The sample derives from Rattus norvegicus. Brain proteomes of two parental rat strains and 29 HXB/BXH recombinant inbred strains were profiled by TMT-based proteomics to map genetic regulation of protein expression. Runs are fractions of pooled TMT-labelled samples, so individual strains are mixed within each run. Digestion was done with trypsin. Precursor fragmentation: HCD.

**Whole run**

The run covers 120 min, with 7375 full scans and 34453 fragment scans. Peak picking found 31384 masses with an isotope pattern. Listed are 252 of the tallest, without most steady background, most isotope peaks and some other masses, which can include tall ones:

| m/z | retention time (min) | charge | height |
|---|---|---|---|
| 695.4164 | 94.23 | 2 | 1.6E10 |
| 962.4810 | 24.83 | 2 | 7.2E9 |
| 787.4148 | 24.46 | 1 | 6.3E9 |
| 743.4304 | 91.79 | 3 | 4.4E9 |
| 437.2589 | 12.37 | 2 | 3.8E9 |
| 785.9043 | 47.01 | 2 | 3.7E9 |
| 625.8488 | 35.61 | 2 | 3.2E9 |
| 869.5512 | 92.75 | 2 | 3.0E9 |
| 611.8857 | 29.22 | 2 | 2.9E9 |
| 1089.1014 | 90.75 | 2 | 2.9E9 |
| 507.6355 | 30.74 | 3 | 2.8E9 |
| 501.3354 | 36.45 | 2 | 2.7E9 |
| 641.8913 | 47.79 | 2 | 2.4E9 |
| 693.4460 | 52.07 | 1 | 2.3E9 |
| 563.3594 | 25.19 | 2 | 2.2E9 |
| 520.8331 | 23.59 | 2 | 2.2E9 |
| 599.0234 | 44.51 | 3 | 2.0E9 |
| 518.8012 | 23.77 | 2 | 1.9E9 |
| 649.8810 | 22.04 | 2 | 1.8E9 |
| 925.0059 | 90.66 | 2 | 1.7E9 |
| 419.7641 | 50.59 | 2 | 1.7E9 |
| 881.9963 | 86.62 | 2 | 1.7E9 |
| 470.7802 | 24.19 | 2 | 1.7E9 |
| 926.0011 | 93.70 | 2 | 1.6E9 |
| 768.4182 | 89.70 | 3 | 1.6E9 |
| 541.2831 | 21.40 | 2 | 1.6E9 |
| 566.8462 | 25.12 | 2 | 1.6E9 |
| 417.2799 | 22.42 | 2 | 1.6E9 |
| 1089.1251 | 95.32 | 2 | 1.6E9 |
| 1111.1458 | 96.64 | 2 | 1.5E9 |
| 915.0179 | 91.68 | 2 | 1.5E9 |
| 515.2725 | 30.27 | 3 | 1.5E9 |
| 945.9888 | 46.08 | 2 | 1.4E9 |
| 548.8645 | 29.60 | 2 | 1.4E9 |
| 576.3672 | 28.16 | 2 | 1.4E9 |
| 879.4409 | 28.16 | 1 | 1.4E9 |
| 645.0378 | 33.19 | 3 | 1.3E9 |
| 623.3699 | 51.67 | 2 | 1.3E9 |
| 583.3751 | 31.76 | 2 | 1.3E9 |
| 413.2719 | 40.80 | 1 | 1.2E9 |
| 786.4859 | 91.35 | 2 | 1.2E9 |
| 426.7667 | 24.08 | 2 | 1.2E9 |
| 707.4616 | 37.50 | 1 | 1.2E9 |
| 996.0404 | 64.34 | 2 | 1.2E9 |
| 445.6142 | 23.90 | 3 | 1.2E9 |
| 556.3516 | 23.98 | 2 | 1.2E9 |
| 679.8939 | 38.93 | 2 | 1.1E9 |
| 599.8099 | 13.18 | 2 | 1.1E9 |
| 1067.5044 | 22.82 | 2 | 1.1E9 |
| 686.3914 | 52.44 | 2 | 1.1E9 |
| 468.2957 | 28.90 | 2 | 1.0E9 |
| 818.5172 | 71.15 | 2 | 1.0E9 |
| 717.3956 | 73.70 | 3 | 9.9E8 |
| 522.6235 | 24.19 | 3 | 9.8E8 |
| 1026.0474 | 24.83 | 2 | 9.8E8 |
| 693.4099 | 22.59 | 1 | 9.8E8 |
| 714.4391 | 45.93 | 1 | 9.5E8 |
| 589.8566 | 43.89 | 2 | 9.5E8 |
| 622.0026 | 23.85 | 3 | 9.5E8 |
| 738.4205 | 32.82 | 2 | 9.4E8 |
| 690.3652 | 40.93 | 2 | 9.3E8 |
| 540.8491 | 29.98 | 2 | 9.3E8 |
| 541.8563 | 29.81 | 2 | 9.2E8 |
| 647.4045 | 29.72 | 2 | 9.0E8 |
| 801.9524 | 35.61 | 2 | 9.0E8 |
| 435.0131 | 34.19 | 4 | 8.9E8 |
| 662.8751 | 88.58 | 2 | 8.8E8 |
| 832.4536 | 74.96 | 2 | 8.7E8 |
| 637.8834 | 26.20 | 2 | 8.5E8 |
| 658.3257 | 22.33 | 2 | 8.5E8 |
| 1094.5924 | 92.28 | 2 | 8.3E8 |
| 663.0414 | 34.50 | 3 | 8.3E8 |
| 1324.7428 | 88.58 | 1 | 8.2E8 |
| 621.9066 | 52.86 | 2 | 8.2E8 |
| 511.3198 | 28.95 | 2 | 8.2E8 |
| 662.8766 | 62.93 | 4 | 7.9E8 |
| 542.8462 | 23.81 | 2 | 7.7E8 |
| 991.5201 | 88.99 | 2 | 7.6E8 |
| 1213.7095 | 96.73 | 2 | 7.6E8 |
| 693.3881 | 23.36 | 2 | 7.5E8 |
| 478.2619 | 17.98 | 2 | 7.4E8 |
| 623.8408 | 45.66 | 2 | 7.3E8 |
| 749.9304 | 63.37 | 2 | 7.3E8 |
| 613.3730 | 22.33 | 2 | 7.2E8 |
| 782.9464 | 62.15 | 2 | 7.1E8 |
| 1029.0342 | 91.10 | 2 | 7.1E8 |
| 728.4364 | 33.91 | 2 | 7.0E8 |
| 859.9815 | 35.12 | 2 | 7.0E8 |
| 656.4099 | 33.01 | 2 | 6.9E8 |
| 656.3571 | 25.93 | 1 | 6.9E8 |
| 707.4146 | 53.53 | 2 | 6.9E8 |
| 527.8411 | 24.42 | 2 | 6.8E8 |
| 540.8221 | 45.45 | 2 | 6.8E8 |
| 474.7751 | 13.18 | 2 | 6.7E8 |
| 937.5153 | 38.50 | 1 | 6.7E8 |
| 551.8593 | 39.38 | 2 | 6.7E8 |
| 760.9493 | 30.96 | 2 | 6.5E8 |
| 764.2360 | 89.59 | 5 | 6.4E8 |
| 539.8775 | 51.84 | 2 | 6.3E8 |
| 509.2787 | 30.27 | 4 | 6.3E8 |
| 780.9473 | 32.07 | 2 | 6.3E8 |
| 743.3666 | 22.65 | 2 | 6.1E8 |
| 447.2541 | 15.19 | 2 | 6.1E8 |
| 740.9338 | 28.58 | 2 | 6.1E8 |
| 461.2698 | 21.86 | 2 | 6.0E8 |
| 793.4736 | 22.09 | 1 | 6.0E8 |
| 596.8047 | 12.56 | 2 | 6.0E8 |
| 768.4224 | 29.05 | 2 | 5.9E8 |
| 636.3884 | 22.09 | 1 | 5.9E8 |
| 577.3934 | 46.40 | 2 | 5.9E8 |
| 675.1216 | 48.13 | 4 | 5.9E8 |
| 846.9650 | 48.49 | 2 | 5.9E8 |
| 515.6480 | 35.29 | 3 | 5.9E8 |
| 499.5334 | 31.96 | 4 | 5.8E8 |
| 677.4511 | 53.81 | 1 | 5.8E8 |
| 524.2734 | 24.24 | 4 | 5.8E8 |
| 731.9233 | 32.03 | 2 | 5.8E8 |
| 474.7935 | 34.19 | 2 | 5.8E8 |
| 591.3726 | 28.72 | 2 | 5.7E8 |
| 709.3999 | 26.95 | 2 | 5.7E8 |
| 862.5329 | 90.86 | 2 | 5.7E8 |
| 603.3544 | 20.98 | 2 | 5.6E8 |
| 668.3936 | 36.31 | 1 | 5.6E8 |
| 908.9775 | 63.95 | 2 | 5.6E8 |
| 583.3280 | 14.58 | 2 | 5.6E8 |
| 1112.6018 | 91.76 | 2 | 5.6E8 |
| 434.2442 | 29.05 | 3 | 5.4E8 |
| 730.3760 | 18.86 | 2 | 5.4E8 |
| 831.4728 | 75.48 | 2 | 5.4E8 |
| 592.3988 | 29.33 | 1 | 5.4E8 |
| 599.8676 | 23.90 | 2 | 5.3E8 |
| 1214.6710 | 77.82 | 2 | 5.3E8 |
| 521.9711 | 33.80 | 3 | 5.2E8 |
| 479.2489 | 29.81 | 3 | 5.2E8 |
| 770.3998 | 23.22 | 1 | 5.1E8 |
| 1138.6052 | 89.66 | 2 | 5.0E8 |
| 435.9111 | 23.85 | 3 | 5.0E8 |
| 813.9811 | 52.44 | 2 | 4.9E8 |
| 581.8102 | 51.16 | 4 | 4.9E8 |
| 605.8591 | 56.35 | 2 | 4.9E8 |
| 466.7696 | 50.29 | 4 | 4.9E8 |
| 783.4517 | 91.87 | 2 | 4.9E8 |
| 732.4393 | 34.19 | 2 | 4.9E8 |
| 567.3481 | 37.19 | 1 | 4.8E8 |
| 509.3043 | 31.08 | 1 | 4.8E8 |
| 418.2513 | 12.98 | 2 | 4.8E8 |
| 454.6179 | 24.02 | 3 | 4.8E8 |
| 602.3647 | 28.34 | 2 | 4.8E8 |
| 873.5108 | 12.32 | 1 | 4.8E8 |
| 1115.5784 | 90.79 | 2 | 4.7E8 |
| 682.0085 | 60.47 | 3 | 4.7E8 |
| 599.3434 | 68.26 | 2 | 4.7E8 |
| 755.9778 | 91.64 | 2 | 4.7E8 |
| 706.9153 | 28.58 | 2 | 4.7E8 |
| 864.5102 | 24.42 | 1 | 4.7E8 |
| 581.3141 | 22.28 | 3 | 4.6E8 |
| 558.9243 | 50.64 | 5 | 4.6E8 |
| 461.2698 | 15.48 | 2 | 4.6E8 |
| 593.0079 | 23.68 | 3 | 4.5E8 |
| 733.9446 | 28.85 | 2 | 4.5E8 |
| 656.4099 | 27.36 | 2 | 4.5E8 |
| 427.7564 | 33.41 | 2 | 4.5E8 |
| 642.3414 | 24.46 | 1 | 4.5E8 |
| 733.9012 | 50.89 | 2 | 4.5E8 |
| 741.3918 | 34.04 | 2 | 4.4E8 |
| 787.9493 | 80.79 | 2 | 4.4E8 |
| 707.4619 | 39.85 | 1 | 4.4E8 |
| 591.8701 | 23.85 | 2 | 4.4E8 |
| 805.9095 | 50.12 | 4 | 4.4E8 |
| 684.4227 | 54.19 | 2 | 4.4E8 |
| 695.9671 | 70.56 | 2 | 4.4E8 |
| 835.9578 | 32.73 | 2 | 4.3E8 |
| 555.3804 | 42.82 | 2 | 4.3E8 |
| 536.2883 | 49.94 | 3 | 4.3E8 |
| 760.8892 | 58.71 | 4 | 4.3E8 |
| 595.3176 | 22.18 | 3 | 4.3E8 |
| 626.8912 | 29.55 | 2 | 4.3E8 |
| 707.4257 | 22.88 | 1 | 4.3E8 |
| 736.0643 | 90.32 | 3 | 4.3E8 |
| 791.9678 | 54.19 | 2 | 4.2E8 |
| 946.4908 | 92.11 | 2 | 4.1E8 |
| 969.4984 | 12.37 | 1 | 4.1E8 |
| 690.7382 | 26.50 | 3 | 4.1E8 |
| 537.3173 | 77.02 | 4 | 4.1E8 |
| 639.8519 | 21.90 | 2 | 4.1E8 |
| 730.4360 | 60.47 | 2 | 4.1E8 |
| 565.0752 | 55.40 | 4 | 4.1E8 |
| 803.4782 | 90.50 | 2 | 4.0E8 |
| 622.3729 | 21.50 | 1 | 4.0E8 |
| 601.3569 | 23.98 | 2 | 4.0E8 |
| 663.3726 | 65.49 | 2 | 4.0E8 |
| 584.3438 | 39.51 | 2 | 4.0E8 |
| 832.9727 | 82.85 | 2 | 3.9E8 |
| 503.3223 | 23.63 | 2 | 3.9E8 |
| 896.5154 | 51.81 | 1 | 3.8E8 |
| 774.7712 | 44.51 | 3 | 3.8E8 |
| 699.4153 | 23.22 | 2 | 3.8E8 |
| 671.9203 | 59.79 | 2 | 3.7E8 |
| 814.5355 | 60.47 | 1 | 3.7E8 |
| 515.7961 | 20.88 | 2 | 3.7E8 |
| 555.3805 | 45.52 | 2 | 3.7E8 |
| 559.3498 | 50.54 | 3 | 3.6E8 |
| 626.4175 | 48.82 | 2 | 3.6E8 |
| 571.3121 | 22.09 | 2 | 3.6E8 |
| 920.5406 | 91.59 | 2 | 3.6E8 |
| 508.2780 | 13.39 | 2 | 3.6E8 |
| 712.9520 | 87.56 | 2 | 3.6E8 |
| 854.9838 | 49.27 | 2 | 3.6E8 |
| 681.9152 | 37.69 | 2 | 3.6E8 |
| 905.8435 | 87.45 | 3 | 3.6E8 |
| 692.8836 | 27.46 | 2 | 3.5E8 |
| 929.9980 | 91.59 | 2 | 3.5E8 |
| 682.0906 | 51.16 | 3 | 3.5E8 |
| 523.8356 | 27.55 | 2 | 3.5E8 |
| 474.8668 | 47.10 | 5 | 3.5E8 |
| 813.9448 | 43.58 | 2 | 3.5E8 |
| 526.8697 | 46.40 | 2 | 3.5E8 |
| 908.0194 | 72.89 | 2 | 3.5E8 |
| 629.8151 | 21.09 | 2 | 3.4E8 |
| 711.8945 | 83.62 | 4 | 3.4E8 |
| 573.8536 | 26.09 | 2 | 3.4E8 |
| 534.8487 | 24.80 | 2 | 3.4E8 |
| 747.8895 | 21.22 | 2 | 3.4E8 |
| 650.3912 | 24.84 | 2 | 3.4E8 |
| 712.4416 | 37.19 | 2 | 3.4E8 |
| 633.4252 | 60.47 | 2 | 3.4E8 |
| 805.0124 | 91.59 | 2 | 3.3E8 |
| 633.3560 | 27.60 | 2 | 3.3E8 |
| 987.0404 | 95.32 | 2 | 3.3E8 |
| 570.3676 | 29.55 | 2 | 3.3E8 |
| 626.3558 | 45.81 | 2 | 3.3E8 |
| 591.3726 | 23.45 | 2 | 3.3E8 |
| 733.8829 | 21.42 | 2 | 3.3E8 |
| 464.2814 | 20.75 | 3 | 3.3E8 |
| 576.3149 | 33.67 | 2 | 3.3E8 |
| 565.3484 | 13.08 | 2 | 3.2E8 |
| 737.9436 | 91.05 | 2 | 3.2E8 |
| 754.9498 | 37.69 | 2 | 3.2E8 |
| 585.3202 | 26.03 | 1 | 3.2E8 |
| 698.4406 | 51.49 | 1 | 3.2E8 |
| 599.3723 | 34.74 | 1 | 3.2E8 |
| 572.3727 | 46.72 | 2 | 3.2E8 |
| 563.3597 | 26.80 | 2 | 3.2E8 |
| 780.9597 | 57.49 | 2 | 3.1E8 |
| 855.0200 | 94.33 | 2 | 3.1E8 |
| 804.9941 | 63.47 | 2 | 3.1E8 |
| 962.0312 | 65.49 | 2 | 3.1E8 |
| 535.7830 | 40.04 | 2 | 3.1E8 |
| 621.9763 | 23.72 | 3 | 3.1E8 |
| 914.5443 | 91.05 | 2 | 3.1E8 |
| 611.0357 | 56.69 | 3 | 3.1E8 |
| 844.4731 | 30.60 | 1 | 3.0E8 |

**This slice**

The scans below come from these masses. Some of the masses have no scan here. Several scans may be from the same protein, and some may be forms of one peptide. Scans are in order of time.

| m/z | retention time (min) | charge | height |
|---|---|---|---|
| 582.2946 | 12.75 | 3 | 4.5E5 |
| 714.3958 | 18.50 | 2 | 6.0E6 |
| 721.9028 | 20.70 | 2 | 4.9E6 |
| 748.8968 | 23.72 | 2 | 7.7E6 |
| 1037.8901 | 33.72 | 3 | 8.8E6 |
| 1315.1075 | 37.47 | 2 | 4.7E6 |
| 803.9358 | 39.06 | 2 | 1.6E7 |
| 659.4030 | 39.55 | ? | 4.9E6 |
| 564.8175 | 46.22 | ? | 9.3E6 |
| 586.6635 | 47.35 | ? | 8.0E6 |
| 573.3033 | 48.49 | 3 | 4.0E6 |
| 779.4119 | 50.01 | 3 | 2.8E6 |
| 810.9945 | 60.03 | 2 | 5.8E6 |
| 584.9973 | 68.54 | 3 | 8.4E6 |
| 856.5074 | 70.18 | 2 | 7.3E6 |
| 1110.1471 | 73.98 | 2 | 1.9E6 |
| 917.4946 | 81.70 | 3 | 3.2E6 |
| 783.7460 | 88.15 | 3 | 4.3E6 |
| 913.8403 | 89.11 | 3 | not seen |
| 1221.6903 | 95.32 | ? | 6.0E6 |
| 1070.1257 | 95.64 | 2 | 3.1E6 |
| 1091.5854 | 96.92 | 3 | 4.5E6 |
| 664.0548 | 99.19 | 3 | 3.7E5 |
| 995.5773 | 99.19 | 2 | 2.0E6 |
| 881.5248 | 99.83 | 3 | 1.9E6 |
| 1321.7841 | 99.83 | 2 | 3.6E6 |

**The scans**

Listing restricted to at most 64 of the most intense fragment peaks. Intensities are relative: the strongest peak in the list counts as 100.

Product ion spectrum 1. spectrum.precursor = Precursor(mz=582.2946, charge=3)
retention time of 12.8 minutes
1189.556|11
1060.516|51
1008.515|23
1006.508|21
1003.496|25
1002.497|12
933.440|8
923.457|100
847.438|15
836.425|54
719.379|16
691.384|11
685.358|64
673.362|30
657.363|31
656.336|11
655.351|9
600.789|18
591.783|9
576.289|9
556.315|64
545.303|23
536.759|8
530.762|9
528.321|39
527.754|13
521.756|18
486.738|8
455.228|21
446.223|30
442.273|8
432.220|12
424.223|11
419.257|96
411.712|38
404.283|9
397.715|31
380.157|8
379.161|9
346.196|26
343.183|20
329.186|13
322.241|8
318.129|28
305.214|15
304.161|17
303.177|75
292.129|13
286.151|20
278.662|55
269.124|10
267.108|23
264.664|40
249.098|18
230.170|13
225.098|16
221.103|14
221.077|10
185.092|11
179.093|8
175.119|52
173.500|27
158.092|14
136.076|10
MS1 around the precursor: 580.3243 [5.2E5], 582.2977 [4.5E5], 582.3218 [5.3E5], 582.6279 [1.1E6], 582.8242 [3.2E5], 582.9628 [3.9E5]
Peptide call: (tmtpro)-NHEHSYQLEQR 99%
Source protein: Ankyrin repeat and IBR domain-containing protein 1 (Ankib1, D4A731)
Peak annotations:
136.08	imm. Y
158.09	y1-NH3+
175.12	y1+
225.10	int(HS)
249.10	int(HE-H2O)
267.11	int(HE)
278.66	b2++
286.15	y2-NH3+
292.13	int(YQ)
303.18	y2+
305.21	whole tag
343.18	b3++
379.16	int(SYQ)
411.71	b4++
419.26	b1+
432.22	y3+
446.22	b5-H2O++
455.23	b5++
521.76	y8-H2O++
527.75	b6-H2O++
528.32	a2+
530.76	y8++
536.76	b6++
545.30	y4+
556.32	b2+
576.29	parent-H2O+++
591.78	b7-H2O++
600.79	b7++
655.35	y5-H2O+
656.34	y5-NH3+
657.36	a3+
673.36	y5+
685.36	b3+
836.43	y6+
923.46	y7+
1060.52	y8+
1189.56	y9+

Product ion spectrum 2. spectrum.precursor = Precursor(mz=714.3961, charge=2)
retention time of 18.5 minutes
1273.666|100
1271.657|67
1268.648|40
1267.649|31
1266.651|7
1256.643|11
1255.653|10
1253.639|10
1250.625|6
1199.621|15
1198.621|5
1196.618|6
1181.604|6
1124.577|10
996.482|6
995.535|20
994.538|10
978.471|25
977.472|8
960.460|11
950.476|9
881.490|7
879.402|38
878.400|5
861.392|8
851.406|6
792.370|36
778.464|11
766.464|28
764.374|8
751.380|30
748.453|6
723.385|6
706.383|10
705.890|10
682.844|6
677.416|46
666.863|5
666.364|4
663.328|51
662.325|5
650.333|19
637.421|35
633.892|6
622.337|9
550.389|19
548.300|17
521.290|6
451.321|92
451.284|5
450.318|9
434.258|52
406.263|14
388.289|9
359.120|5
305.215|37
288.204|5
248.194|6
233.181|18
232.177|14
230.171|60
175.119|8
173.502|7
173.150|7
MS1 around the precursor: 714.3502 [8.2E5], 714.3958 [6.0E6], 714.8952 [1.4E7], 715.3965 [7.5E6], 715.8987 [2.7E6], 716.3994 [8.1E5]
Peptide call: (tmtpro)-ESETPEK(tmtpro) 90%
Source protein: Tousled-like kinase 1 (Tlk1, A0A096MJL4)
Peak annotations:
305.22	whole tag
406.26	a1+
434.26	b1+
451.32	y1+
521.29	b2+
622.34	a3+
650.33	b3+
677.42	y3+
705.89	parent-NH3++
723.39	a4+
751.38	b4+
778.46	y4+
977.47	b6+
994.54	y6+

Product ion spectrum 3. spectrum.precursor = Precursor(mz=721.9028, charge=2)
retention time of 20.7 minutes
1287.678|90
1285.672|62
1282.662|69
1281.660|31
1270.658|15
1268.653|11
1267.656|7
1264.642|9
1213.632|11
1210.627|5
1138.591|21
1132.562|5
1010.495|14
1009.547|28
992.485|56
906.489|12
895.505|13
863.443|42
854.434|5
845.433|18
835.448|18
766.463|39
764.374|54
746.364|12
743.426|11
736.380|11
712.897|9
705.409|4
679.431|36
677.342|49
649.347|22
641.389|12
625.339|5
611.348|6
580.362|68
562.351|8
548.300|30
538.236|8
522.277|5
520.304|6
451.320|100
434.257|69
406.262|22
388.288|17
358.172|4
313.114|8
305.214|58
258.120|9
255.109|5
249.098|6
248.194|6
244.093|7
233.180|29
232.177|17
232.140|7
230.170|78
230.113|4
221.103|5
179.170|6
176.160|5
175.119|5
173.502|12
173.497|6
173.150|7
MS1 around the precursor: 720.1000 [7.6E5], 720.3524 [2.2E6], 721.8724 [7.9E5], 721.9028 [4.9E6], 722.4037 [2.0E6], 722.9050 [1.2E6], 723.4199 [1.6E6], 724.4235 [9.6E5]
Peptide call: (tmtpro)-ENESVEK(tmtpro) 99%
Source protein: Unc-80 homolog, NALCN channel complex subunit (Unc80, D3ZXX3)
Peak annotations:
244.09	int(NE)
305.21	whole tag
406.26	a1+
434.26	b1+
451.32	y1+
520.30	a2+
548.30	b2+
562.35	y2-H2O+
580.36	y2+
649.35	a3+
677.34	b3+
679.43	y3+
712.90	parent-H2O++
736.38	a4+
746.36	b4-H2O+
764.37	b4+
766.46	y4+
835.45	a5+
845.43	b5-H2O+
863.44	b5+
895.51	y5+
992.49	b6+
1009.55	y6+

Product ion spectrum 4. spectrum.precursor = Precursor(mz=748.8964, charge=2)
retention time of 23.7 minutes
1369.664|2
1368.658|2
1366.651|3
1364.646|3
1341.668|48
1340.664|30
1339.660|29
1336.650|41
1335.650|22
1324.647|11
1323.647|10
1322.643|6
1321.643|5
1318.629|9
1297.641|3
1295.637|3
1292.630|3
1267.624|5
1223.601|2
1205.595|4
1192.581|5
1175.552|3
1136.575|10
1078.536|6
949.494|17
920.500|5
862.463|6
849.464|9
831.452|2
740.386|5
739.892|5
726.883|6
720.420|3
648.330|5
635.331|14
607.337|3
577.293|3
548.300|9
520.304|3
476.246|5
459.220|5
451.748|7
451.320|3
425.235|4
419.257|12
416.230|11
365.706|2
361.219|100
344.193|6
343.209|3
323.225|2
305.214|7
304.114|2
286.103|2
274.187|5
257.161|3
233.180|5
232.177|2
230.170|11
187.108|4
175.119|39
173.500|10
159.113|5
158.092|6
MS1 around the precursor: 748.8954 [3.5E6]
Peptide call: (tmtpro)-NESLTATDSVR 99%
Source protein: SH3 and PX domains 2A (Sh3pxd2a, A0ABK0LP68)
Peak annotations:
158.09	y1-NH3+
159.11	int(SV-CO)
175.12	y1+
187.11	int(SV)
257.16	y2-NH3+
274.19	y2+
286.10	int(TDS-H2O)
304.11	int(TDS)
305.21	whole tag
343.21	y3-H2O+
344.19	y3-NH3+
361.22	y3+
419.26	b1+
459.22	y4-NH3+
476.25	y4+
520.30	a2+
548.30	b2+
577.29	y5+
607.34	a3+
635.33	b3+
648.33	y6+
739.89	parent-H2O++
740.39	parent-NH3++
831.45	b5-H2O+
849.46	b5+
862.46	y8+
920.50	b6+
949.49	y9+
1078.54	y10+
1136.58	b8+
1205.60	b9-H2O+
1223.60	b9+

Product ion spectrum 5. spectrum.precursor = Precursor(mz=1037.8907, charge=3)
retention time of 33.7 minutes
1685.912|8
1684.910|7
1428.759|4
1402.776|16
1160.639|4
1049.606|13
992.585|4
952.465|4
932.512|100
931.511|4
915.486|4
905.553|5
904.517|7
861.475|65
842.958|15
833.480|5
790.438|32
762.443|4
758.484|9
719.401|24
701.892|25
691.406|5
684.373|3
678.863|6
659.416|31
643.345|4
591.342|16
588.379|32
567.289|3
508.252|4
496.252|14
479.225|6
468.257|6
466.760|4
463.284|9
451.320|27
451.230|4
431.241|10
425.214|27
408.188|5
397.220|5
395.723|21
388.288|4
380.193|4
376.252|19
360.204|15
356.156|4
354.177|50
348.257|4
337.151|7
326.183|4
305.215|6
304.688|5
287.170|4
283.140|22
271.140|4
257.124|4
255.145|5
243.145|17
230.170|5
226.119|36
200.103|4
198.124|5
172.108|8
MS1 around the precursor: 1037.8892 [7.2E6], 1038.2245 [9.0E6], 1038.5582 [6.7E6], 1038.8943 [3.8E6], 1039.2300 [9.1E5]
Peptide call: (tmtpro)-ASQQAAAPQQAAPGQPQQGSFVAHK(tmtpro) 99%
Source protein: Zinc finger CCCH domain-containing protein 18 (Zc3h18, Q6TQE1)
Peak annotations:
172.11	int(QA-CO)
198.12	int(PQ-CO)
200.10	int(QA)
226.12	int(PQ)
257.12	int(QQ)
271.14	int(QAA)
283.14	int(PGQ)
305.22	whole tag
348.26	a1+
354.18	int(PQQ)
376.25	b1+
380.19	int(PGQP)
425.21	int(APQQ)
451.32	y1+
463.28	b2+
496.25	int(PQQAA)
508.25	int(PGQPQ)
588.38	y2+
591.34	b3+
659.42	y3+
691.41	a4+
701.89	y10++
719.40	b4+
758.48	y4+
762.44	a5+
790.44	b5+
833.48	a6+
842.96	y13++
861.48	b6+
904.52	a7+
905.55	y5+
915.49	b7-NH3+
932.51	b7+
992.59	y6+
1049.61	y7+
1160.64	y8-NH3+
1402.78	y10+
1684.91	y13+
1685.91	y13+ isotope

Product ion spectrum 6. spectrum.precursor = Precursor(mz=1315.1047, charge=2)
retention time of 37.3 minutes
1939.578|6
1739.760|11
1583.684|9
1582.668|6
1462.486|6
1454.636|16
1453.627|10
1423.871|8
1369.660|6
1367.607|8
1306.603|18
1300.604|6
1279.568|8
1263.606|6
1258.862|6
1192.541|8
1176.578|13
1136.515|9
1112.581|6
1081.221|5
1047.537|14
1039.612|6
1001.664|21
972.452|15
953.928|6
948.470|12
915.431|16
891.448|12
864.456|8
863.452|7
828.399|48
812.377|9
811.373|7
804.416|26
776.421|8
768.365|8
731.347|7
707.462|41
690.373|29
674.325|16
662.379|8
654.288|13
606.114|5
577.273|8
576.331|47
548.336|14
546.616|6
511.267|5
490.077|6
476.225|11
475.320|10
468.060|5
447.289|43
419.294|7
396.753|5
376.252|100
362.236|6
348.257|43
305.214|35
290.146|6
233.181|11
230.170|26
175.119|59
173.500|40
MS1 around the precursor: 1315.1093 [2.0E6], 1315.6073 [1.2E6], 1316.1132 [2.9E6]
Peptide call: (tmtpro)-AAENNSGVESSSGYGSPGPTWDR 99%
Source protein: ATP-dependent RNA helicase A (Dhx9, A0A8I6ABZ7)
Peak annotations:
175.12	y1+
290.15	y2+
305.21	whole tag
348.26	a1+
376.25	b1+
419.29	a2+
447.29	b2+
476.23	y3+
548.34	a3+
576.33	b3+
577.27	y4+
654.29	int(PGPTWD)
662.38	a4+
674.33	y5+
690.37	b4+
731.35	y6+
776.42	a5+
804.42	b5+
811.37	y7-NH3+
828.40	y7+
863.45	a6+
891.45	b6+
915.43	y8+
948.47	b7+
972.45	y9+
1047.54	b8+
1176.58	b9+
1192.54	y11+
1263.61	b10+
1279.57	y12+
1306.60	parent-NH3++
1453.63	y14+
1454.64	y14+ isotope
1582.67	y15+
1583.68	y15+ isotope

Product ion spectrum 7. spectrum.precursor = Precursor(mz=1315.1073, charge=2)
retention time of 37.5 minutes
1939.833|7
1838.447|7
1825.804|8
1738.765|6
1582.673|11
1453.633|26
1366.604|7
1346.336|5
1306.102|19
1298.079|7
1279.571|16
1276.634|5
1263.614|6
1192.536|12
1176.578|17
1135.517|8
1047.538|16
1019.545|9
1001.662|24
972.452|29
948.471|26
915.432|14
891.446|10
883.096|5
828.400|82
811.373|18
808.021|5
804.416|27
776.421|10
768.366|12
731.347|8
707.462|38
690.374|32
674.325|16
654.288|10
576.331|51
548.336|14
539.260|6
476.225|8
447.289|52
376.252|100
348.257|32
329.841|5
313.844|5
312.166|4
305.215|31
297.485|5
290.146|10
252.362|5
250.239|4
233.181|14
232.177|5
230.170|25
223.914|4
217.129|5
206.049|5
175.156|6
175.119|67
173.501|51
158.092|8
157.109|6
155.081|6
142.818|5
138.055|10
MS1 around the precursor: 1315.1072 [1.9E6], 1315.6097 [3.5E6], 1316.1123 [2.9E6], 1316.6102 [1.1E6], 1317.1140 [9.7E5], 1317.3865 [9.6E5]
Same precursor as scan 6 and at about the same time. Recurring here: that scan's y6+, y7+, y8+, y9+, y11+, y12+, y14+ and y15+.
Peptide call: (tmtpro)-AAENNSGVESSSGYGSPGPTWDR 99%
Source protein: ATP-dependent RNA helicase A (Dhx9, A0A8I6ABZ7)
Peak annotations:
155.08	int(PG)
157.11	y1-H2O+
158.09	y1-NH3+
175.12	y1+
290.15	y2+
305.22	whole tag
348.26	a1+
376.25	b1+
447.29	b2+
476.23	y3+
539.26	int(PGPTW)
548.34	a3+
576.33	b3+
654.29	int(PGPTWD)
674.33	y5+
690.37	b4+
731.35	y6+
776.42	a5+
804.42	b5+
811.37	y7-NH3+
828.40	y7+
891.45	b6+
915.43	y8+
948.47	b7+
972.45	y9+
1019.55	a8+
1047.54	b8+
1135.52	y10+
1176.58	b9+
1192.54	y11+
1263.61	b10+
1279.57	y12+
1306.10	parent-H2O++
1366.60	y13+
1453.63	y14+
1582.67	y15+
1738.77	y17+
1825.80	y18+
1939.83	y19+

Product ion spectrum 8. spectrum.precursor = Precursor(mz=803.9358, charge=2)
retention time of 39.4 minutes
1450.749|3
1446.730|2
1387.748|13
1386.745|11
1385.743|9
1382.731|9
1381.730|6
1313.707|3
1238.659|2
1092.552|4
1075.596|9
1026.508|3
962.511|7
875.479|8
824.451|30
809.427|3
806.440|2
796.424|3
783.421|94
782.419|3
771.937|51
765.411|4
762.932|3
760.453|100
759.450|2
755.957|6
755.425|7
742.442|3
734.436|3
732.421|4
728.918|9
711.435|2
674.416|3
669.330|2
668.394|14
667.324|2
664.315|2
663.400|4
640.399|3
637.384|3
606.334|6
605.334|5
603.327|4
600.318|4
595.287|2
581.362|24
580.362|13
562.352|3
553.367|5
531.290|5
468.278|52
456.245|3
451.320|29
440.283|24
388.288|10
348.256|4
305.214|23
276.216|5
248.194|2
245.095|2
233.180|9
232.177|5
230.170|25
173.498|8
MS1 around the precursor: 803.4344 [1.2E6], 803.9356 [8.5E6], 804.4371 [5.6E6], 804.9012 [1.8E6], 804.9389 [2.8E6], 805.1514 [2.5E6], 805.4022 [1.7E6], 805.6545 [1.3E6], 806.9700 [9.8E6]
Peptide call: (tmtpro)-YLSDPM(ox)EK(tmtpro) 99%
Source protein: Synaptoporin (Synpr, P22831)
Peak annotations:
245.10	int(PM(ox))
305.21	whole tag
440.28	a1+
451.32	y1+
468.28	b1+
553.37	a2+
562.35	y2-H2O+
580.36	y2+
581.36	b2+
640.40	a3+
663.40	y3-CH4SO+
668.39	b3+
755.43	a4+
760.45	y4-CH4SO+
765.41	b4-H2O+
771.94	parent-CH4SO++
783.42	b4+
806.44	y4-H2O+
824.45	y4+
875.48	y5-CH4SO+
962.51	y6-CH4SO+
1026.51	y6+
1075.60	y7-CH4SO+
1092.55	b7-CH4SO+

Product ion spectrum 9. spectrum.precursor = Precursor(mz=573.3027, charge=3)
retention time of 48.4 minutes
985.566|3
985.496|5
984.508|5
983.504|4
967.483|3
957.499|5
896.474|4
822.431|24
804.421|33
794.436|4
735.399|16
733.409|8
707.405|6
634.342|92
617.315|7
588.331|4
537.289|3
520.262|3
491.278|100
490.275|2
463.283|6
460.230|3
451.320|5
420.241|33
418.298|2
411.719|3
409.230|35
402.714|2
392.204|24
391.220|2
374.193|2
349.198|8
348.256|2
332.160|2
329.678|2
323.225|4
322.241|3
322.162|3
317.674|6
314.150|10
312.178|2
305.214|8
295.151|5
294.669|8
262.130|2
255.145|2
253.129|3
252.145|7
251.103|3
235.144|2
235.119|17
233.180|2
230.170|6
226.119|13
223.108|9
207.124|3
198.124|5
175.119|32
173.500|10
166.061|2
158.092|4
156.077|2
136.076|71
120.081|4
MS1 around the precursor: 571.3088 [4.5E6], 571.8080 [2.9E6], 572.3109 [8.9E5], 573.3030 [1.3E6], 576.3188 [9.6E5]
Peptide call: (tmtpro)-DAPFSYVPQPHR 99%
Source protein: Cadherin-15 (Cdh15, Q75NI5)
Peak annotations:
120.08	imm. F
136.08	imm. Y
158.09	y1-NH3+
175.12	y1+
198.12	int(PQ-CO)
207.12	int(PH-CO)
223.11	int(SY-CO)
226.12	int(PQ)
235.12	int(PH)
251.10	int(SY)
295.15	y2-NH3+
305.21	whole tag
312.18	y2+
314.15	int(PFS-H2O)
317.67	y5++
332.16	int(PFS)
391.22	y3-H2O+
392.20	y3-NH3+
409.23	y3+
420.24	b1+
460.23	int(PQPH)
463.28	a2+
491.28	b2+
520.26	y4-NH3+
537.29	y4+
588.33	b3+
617.32	y5-NH3+
634.34	y5+
707.41	a4+
733.41	y6+
735.40	b4+
794.44	a5+
804.42	b5-H2O+
822.43	b5+
896.47	y7+
957.50	a6+
967.48	b6-H2O+
983.50	y8+
985.50	b6+

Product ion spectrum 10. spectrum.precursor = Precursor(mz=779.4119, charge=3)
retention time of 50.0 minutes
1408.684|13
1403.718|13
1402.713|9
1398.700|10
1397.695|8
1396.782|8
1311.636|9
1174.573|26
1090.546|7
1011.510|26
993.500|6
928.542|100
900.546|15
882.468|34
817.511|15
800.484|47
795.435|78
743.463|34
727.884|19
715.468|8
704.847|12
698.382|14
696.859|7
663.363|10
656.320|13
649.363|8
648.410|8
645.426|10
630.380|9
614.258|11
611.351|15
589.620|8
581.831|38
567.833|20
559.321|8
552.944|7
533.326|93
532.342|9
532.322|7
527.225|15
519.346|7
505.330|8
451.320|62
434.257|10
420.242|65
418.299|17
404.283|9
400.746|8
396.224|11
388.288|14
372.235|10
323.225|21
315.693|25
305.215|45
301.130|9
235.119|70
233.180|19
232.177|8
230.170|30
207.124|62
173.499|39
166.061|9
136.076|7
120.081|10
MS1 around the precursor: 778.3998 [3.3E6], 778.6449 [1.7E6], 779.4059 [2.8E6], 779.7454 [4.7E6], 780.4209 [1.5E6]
Peptide call: (tmtpro)-DLPLGQPHYESPSC(cam)K(tmtpro) 99%
Source protein: AT hook, DNA binding motif, containing 1 (Ahdc1, D4A5R3)
Peak annotations:
136.08	imm. Y
207.12	int(PH-CO)
235.12	int(PH)
301.13	int(HY)
305.22	whole tag
396.22	int(PLGQ)
420.24	b1+
451.32	y1+
505.33	a2+
527.23	int(PHYE)
533.33	b2+
581.83	b8++
611.35	y2+
614.26	int(PHYES)
630.38	b3+
656.32	y8++
663.36	b9++
698.38	y3+
704.85	y9++
715.47	a4+
727.88	b10++
743.46	b4+
795.44	y4+
800.48	b5+
882.47	y5+
900.55	a6+
928.54	b6+
993.50	y6-H2O+
1011.51	y6+
1174.57	y7+
1311.64	y8+
1408.68	y9+

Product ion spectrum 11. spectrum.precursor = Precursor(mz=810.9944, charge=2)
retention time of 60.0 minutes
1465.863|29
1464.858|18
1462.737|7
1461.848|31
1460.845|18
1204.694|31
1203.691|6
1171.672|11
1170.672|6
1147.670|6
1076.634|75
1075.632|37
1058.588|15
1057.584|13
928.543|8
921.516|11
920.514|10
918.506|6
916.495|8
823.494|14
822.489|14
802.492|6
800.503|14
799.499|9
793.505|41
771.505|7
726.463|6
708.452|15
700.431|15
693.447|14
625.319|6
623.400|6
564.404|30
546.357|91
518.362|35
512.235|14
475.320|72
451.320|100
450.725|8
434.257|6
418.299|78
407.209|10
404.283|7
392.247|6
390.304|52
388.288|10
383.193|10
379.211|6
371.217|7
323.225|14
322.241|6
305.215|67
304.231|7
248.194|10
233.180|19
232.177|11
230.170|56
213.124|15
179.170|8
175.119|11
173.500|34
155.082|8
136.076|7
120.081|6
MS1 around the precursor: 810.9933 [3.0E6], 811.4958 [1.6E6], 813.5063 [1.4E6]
Peptide call: (tmtpro)-IGAPGVEEIK(tmtpro) 99%
Source protein: non-specific serine/threonine protein kinase (Stk38, A0A8I6GKQ3)
Peak annotations:
155.08	int(PG)
305.22	whole tag
383.19	int(PGVE)
390.30	a1+
418.30	b1+
451.32	y1+
475.32	b2+
512.24	int(PGVEE)
518.36	a3+
546.36	b3+
564.40	y2+
625.32	int(PGVEEI)
693.45	y3+
700.43	b5+
771.51	a6+
799.50	b6+
822.49	y4+
823.49	y4+ isotope
928.54	b7+
1057.58	b8+
1058.59	b8+ isotope
1075.63	y7+
1170.67	b9+
1203.69	y9+

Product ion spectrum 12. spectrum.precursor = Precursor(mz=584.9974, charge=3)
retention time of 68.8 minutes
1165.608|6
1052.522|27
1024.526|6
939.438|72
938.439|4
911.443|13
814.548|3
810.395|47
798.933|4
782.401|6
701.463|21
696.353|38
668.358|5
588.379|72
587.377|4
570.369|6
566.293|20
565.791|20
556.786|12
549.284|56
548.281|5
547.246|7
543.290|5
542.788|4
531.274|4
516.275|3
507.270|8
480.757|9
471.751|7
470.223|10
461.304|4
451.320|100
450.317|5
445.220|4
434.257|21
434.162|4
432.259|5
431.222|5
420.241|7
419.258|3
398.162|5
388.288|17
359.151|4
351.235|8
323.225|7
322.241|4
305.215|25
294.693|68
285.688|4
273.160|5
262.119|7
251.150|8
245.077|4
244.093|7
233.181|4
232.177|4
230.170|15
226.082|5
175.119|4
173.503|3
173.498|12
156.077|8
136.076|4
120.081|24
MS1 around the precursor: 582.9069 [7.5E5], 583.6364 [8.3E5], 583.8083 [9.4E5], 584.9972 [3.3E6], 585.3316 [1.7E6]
Peptide call: (tmtpro)-EDFNELLHK(tmtpro) 99%
Source protein: WD repeat domain 17 (Wdr17, A0A8I6A820)
Peak annotations:
120.08	imm. F
226.08	int(NE-H2O)
244.09	int(NE)
251.15	int(LH)
262.12	int(FN)
294.69	y2++
305.22	whole tag
351.24	y3++
434.26	b1+
451.32	y1+
531.27	b2-H2O+
549.28	b2+
570.37	y2-H2O+
588.38	y2+
668.36	a3+
696.35	b3+
701.46	y3+
782.40	a4+
810.40	b4+
814.55	y4+
911.44	a5+
939.44	b5+
1024.53	a6+
1052.52	b6+
1165.61	b7+

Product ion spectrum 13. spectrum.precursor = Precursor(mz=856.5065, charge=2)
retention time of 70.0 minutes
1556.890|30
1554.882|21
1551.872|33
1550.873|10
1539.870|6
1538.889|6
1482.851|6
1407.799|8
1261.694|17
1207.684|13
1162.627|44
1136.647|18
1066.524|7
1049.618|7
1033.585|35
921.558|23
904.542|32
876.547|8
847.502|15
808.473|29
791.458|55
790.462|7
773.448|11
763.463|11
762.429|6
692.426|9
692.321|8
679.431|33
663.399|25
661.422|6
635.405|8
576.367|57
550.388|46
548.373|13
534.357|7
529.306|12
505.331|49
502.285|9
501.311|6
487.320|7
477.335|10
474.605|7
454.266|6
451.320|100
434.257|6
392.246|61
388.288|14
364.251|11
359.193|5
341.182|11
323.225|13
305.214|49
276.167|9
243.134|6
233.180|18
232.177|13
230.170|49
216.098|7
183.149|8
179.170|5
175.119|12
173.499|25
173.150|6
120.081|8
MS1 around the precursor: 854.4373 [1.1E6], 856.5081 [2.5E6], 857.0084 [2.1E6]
Peptide call: (tmtpro)-SLASQLEEVK(tmtpro) 99%
Source protein: Leucine zipper protein 1 (Luzp1, Q9ESV1)
Peak annotations:
216.10	int(SQ)
243.13	int(LE)
305.21	whole tag
364.25	a1+
392.25	b1+
451.32	y1+
477.34	a2+
487.32	b2-H2O+
505.33	b2+
548.37	a3+
550.39	y2+
576.37	b3+
635.41	a4+
661.42	y3-H2O+
663.40	b4+
679.43	y3+
763.46	a5+
773.45	b5-H2O+
790.46	y4-H2O+
791.46	b5+
808.47	y4+
847.50	parent-H2O++
876.55	a6+
904.54	b6+
921.56	y5+
1033.59	b7+
1049.62	y6+
1136.65	y7+
1162.63	b8+
1207.68	y8+
1261.69	b9+

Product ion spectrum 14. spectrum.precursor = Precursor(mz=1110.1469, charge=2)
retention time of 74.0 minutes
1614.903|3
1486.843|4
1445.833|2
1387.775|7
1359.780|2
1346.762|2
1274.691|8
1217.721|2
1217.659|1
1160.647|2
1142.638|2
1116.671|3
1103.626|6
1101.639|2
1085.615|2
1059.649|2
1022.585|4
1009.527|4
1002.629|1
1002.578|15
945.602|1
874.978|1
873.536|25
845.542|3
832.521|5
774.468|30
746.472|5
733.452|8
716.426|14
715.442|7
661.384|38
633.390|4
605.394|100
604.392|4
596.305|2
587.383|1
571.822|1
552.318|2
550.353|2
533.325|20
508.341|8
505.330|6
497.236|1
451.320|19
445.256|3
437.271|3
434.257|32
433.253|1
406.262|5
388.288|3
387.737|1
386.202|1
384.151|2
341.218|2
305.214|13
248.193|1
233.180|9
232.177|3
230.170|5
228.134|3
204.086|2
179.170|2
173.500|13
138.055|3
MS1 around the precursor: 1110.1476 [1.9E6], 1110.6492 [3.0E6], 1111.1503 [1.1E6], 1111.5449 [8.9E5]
Peptide call: (tmtpro)-EVQLVETGGGLVQPGK(tmtpro) 99%
Source protein: Ig-like domain-containing protein (A0ABK0LW85)
Peak annotations:
228.13	int(VQ)
305.21	whole tag
341.22	int(VQL)
406.26	a1+
434.26	b1+
451.32	y1+
505.33	a2+
508.34	y2+
533.33	b2+
587.38	y3-H2O+
605.39	y3+
633.39	a3+
661.38	b3+
715.44	y4-H2O+
716.43	y4-NH3+
733.45	y4+
746.47	a4+
774.47	b4+
832.52	y5+
845.54	a5+
873.54	b5+
945.60	y6+
1002.58	b6+
1002.63	y7+
1059.65	y8+
1085.62	b7-H2O+
1101.64	parent-NH3++
1103.63	b7+
1116.67	y9+
1142.64	b8-H2O+
1160.65	b8+
1217.66	b9+
1217.72	y10+
1274.69	b10+
1346.76	y11+
1359.78	a11+
1387.78	b11+
1445.83	y12+
1486.84	b12+
1614.90	b13+

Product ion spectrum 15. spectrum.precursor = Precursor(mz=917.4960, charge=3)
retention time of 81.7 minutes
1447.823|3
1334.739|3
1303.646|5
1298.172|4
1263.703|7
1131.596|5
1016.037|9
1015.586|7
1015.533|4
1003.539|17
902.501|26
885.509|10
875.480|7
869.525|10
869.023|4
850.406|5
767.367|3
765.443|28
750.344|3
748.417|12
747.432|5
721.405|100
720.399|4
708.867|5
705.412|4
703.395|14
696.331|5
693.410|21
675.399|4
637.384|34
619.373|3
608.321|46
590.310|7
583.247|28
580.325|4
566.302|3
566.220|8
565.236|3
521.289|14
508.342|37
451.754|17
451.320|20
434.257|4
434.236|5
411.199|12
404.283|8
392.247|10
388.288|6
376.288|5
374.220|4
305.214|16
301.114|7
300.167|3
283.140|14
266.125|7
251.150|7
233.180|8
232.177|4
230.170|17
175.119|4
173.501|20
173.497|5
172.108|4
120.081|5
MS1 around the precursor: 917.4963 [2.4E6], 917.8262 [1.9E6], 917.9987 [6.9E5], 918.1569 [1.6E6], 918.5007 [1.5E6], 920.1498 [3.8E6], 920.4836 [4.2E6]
Peptide call: (tmtpro)-SESLPGQQGDLATFLHQEGK(tmtpro) 90%
Source protein: non-specific serine/threonine protein kinase (Ttbk2, A0A8I6AER0)
Peak annotations:
120.08	imm. F
251.15	int(LH)
266.13	int(HQ)
283.14	int(PGQ)
301.11	int(QGD)
305.21	whole tag
374.22	y4-H2O++
392.25	b1+
411.20	int(PGQQ)
451.32	y1+
451.75	y5++
508.34	y2+
521.29	b2+
580.33	a3+
583.25	int(PGQQGD)
590.31	b3-H2O+
608.32	b3+
619.37	y3-H2O+
637.38	y3+
693.41	a4+
703.40	b4-H2O+
721.41	b4+
747.43	y4-H2O+
748.42	y4-NH3+
765.44	y4+
875.48	b6+
902.50	y5+
1003.54	b7+
1015.53	y16++
1015.59	y6+
1016.04	y16++ isotope
1131.60	b8+
1263.70	y8+
1303.65	b10+
1334.74	y9+
1447.82	y10+

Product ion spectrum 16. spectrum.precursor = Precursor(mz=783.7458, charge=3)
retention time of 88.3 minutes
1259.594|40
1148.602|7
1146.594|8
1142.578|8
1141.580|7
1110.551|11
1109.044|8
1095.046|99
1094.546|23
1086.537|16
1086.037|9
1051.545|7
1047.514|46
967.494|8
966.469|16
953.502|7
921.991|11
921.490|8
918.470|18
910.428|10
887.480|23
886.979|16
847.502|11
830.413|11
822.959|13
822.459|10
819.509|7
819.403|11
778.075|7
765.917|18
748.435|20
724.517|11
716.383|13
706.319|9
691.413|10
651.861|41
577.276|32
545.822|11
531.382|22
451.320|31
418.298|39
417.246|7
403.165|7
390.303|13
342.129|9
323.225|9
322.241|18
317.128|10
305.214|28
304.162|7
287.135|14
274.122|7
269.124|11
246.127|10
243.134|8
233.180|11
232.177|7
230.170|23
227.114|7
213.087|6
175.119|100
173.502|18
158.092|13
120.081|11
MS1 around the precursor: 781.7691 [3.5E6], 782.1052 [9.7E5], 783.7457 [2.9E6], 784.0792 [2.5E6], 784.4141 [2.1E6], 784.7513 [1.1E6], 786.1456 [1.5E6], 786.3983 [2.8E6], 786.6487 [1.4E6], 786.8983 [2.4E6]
Peptide call: (tmtpro)-LIC(cam)GVSRPDEVLEC(cam)IER 99%
Source protein: Queuine tRNA-ribosyltransferase accessory subunit 2 (Qtrt2, A0A1W2Q6P4)
Peak annotations:
158.09	y1-NH3+
175.12	y1+
213.09	int(PD)
243.13	int(LE)
246.13	int(IC(cam)-CO)
274.12	int(IC(cam))
287.14	y2-NH3+
304.16	y2+
305.21	whole tag
317.13	int(C(cam)GV)
342.13	int(PDE)
390.30	a1+
403.17	int(LEC(cam))
417.25	y3+
418.30	b1+
531.38	b2+
545.82	b7++
577.28	y4+
651.86	b9++
691.41	b3+
706.32	y5+
716.38	b10++
748.44	b4+
765.92	b11++
778.08	parent-NH3+++
819.40	y6+
819.51	a5+
822.46	b12++
822.96	b12++ isotope
847.50	b5+
886.98	b13++
887.48	b13++ isotope
918.47	y7+
966.47	y16++
1047.51	y8+
1259.59	y10+

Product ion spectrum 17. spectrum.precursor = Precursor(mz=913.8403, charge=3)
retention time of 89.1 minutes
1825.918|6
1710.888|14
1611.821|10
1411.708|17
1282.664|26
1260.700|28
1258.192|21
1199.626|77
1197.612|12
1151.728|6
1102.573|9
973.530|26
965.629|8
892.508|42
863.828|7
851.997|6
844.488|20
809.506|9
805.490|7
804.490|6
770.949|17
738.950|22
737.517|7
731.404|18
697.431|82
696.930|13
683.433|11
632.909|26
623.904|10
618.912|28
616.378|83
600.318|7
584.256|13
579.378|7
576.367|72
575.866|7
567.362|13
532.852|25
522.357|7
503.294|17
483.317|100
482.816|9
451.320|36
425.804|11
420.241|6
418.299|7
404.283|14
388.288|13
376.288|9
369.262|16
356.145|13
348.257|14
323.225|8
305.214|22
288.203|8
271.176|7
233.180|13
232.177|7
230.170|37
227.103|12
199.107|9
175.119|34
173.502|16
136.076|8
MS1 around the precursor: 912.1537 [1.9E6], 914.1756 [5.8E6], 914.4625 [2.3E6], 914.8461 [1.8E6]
Peptide call: (tmtpro)-K(tmtpro)LDVSIEM(ox)PEELDISQLR 99%
Source protein: Ubiquitin carboxyl-terminal hydrolase (Usp5, A6ILL7)
Peak annotations:
175.12	y1+
199.11	int(PE-CO)
227.10	int(PE)
271.18	y2-NH3+
288.20	y2+
305.21	whole tag
356.15	int(PEE)
369.26	b1++
425.80	b2++
483.32	b3++
503.29	y4+
532.85	b4++
567.36	b5-H2O++
576.37	b5++
584.26	int(PEELD)
600.32	y10++
616.38	y5+
623.90	b6-H2O++
632.91	b6++
697.43	b7++
731.40	y6+
737.52	b1+
770.95	b8++
844.49	y7+
892.51	parent-CH4SO+++
965.63	b3+
973.53	y8+
1102.57	y9+
1151.73	b5+
1199.63	y10+
1282.66	y11-CH4SO+
1411.71	y12-CH4SO+
1611.82	y14-CH4SO+
1710.89	y15-CH4SO+
1825.92	y16-CH4SO+

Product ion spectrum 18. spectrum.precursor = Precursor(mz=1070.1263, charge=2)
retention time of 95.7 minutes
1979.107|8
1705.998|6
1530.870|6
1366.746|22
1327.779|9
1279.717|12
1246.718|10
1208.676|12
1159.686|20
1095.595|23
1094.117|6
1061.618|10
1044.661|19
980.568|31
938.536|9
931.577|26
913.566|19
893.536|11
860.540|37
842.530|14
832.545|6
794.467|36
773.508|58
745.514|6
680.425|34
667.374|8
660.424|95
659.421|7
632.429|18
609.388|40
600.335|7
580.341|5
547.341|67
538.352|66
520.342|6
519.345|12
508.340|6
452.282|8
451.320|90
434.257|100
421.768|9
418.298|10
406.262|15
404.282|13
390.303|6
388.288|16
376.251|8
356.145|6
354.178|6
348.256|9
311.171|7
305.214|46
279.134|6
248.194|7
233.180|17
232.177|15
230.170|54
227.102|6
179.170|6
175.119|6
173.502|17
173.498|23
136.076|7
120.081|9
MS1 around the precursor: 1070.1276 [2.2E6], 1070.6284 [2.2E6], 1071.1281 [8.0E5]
Peptide call: (tmtpro)-ELLLSAIDSVNAASK(tmtpro) 99%
Source protein: Nucleolar protein 1 (Nop2, D4ACW1)
Peak annotations:
305.21	whole tag
406.26	a1+
434.26	b1+
451.32	y1+
519.35	a2+
520.34	y2-H2O+
538.35	y2+
547.34	b2+
609.39	y3+
632.43	a3+
660.42	b3+
680.43	y4+
745.51	a4+
773.51	b4+
794.47	y5+
832.55	a5+
842.53	b5-H2O+
860.54	b5+
893.54	y6+
913.57	b6-H2O+
931.58	b6+
980.57	y7+
1044.66	b7+
1061.62	parent-NH3++
1095.60	y8+
1159.69	b8+
1208.68	y9+
1246.72	b9+
1279.72	y10+
1327.78	b10-H2O+
1366.75	y11+
1530.87	b12+
1706.00	y14+

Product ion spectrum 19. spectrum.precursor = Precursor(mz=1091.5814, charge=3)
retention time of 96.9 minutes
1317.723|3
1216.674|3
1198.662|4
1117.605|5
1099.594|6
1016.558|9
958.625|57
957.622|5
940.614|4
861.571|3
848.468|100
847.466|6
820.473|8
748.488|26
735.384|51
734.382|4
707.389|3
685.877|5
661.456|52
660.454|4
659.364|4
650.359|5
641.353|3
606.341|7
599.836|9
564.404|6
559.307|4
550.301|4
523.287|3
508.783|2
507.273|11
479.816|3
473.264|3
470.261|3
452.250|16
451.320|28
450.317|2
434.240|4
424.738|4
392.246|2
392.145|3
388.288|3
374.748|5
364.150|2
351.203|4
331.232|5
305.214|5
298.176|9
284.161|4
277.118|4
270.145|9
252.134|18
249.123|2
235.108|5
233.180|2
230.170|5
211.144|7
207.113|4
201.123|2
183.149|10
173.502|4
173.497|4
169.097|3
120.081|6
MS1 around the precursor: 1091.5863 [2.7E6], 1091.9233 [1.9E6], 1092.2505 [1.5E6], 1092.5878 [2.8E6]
Peptide call: (tmtpro)-SDVEIPATVTAFSFEDDSVPLSPLK(tmtpro) 99%
Source protein: Gamma-adducin (Add3, Q62847)
Peak annotations:
120.08	imm. F
169.10	int(PA)
183.15	int(IP-CO)
201.12	int(TV)
207.11	int(FS-CO)
211.14	int(IP)
235.11	int(FS)
249.12	int(FE-CO)
252.13	int(PAT-H2O)
270.15	int(PAT)
277.12	int(FE)
284.16	int(SVP)
298.18	int(PLS)
305.21	whole tag
331.23	y3++
364.15	int(SFE)
374.75	y4++
392.15	int(FED)
392.25	b1+
451.32	y1+
470.26	int(PATVT)
479.82	y6++
507.27	b2+
564.40	y2+
606.34	b3+
661.46	y3+
707.39	a4+
735.38	b4+
748.49	y4+
820.47	a5+
848.47	b5+
861.57	y5+
940.61	y6-H2O+
958.63	y6+
1016.56	b7+
1099.59	b8-H2O+
1117.61	b8+
1198.66	b9-H2O+
1216.67	b9+
1317.72	b10+

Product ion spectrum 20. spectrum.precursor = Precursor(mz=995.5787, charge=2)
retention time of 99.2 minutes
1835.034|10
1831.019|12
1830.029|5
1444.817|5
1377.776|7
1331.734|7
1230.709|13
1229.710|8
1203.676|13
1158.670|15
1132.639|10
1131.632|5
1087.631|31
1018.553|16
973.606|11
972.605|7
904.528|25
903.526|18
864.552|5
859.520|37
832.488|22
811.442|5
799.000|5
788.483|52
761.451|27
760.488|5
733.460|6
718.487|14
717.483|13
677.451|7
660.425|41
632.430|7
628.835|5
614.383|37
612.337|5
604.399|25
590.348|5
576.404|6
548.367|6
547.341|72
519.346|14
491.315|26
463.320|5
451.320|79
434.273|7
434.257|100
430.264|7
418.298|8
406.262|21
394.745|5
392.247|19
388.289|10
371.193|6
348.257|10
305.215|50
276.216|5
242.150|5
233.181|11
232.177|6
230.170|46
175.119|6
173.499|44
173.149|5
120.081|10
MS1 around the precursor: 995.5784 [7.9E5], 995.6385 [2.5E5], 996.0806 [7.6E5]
Peptide call: (tmtpro)-EILQALDAAFYK(tmtpro) 99%
Source protein: Ro60, Y RNA binding protein (Ro60, A0ABK0LK12)
Peak annotations:
120.08	imm. F
242.15	int(LQ)
305.22	whole tag
371.19	int(ALDA)
406.26	a1+
434.26	b1+
451.32	y1+
519.35	a2+
547.34	b2+
614.38	y2+
632.43	a3+
660.43	b3+
760.49	a4+
761.45	y3+
788.48	b4+
832.49	y4+
859.52	b5+
903.53	y5+
972.61	b6+
1018.55	y6+
1087.63	b7+
1131.63	y7+
1158.67	b8+
1229.71	b9+

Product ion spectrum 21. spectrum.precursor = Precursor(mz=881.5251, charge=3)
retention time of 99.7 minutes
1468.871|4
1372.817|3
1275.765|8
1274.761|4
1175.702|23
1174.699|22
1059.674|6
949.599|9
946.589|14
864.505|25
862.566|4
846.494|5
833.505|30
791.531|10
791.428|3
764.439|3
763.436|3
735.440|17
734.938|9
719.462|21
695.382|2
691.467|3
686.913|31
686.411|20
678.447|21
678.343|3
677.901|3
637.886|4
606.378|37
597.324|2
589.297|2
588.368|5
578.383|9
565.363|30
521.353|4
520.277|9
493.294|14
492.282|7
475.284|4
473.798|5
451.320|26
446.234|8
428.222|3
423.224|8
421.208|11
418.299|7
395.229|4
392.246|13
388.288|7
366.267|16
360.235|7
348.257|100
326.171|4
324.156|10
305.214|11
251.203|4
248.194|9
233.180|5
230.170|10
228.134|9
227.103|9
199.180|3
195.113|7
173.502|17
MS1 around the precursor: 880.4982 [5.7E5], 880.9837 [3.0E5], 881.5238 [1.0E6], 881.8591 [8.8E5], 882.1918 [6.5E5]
Peptide call: (tmtpro)-STIINLLDPPPEVSALINK(tmtpro) 99%
Source protein: Phosphatidylinositol 4-kinase alpha (Pi4ka, O08662)
Peak annotations:
195.11	int(PP)
227.10	int(PE)
228.13	int(IN)
305.21	whole tag
324.16	int(PPE)
326.17	int(LDP)
392.25	b1+
421.21	int(PPPE)
423.22	int(LDPP)
451.32	y1+
475.28	b2-H2O+
493.29	b2+
520.28	int(PPPEV)
565.36	y2+
578.38	a3+
588.37	b3-H2O+
597.32	int(PEVSAL)
606.38	b3+
637.89	y9++
677.90	y10-NH3++
678.45	y3+
686.41	y10++
686.91	y10++ isotope
691.47	a4+
719.46	b4+
734.94	y11++
791.53	y4+
833.51	b5+
862.57	y5+
946.59	b6+
949.60	y6+
1059.67	b7+
1174.70	b8+
1175.70	b8+ isotope
1274.76	y9+
1468.87	y11+

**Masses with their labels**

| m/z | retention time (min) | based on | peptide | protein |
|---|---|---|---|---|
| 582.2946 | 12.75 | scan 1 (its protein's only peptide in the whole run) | (tmtpro)-NHEHSYQLEQR | Ankib1 (rests on one peptide) |
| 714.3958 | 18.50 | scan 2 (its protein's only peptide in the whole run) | (tmtpro)-ESETPEK(tmtpro) | Tlk1 (rests on one peptide) |
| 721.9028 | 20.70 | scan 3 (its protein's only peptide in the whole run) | (tmtpro)-ENESVEK(tmtpro) | Unc80 (rests on one peptide) |
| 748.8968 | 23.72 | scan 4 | (tmtpro)-NESLTATDSVR | Sh3pxd2a |
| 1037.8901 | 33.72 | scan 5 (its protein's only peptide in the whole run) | (tmtpro)-ASQQAAAPQQAAPGQPQQGSFVAHK(tmtpro) | Zc3h18 (rests on one peptide) |
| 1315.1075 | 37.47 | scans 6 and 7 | (tmtpro)-AAENNSGVESSSGYGSPGPTWDR | Dhx9 |
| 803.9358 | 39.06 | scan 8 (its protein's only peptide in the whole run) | (tmtpro)-YLSDPM(ox)EK(tmtpro) | Synpr (rests on one peptide) |
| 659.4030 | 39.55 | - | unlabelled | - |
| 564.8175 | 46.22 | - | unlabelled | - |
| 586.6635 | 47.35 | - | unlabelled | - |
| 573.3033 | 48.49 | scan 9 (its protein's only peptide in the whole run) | (tmtpro)-DAPFSYVPQPHR | Cdh15 (rests on one peptide) |
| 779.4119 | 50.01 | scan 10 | (tmtpro)-DLPLGQPHYESPSC(cam)K(tmtpro) | Ahdc1 |
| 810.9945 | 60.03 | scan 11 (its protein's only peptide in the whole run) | (tmtpro)-IGAPGVEEIK(tmtpro) | Stk38 (rests on one peptide) |
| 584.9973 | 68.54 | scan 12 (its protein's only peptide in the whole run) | (tmtpro)-EDFNELLHK(tmtpro) | Wdr17 (rests on one peptide) |
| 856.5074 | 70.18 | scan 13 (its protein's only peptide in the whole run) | (tmtpro)-SLASQLEEVK(tmtpro) | Luzp1 (rests on one peptide) |
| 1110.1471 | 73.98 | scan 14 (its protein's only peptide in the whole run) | (tmtpro)-EVQLVETGGGLVQPGK(tmtpro) | Ig-like domain-containing protein (A0ABK0LW85) (rests on one peptide) |
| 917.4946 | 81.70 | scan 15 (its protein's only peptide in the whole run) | (tmtpro)-SESLPGQQGDLATFLHQEGK(tmtpro) | Ttbk2 (rests on one peptide) |
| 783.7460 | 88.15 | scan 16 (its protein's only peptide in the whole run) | (tmtpro)-LIC(cam)GVSRPDEVLEC(cam)IER | Qtrt2 (rests on one peptide) |
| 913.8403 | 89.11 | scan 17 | (tmtpro)-K(tmtpro)LDVSIEM(ox)PEELDISQLR | Usp5 |
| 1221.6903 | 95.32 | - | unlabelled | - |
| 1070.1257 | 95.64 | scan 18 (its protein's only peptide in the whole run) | (tmtpro)-ELLLSAIDSVNAASK(tmtpro) | Nop2 (rests on one peptide) |
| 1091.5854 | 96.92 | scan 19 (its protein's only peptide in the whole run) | (tmtpro)-SDVEIPATVTAFSFEDDSVPLSPLK(tmtpro) | Add3 (rests on one peptide) |
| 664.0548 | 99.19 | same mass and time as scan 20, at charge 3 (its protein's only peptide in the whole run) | (tmtpro)-EILQALDAAFYK(tmtpro) | Ro60 (rests on one peptide) |
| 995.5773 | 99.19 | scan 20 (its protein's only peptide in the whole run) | (tmtpro)-EILQALDAAFYK(tmtpro) | Ro60 (rests on one peptide) |
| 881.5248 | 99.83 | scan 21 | (tmtpro)-STIINLLDPPPEVSALINK(tmtpro) | Pi4ka |
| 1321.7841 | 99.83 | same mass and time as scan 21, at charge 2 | (tmtpro)-STIINLLDPPPEVSALINK(tmtpro) | Pi4ka |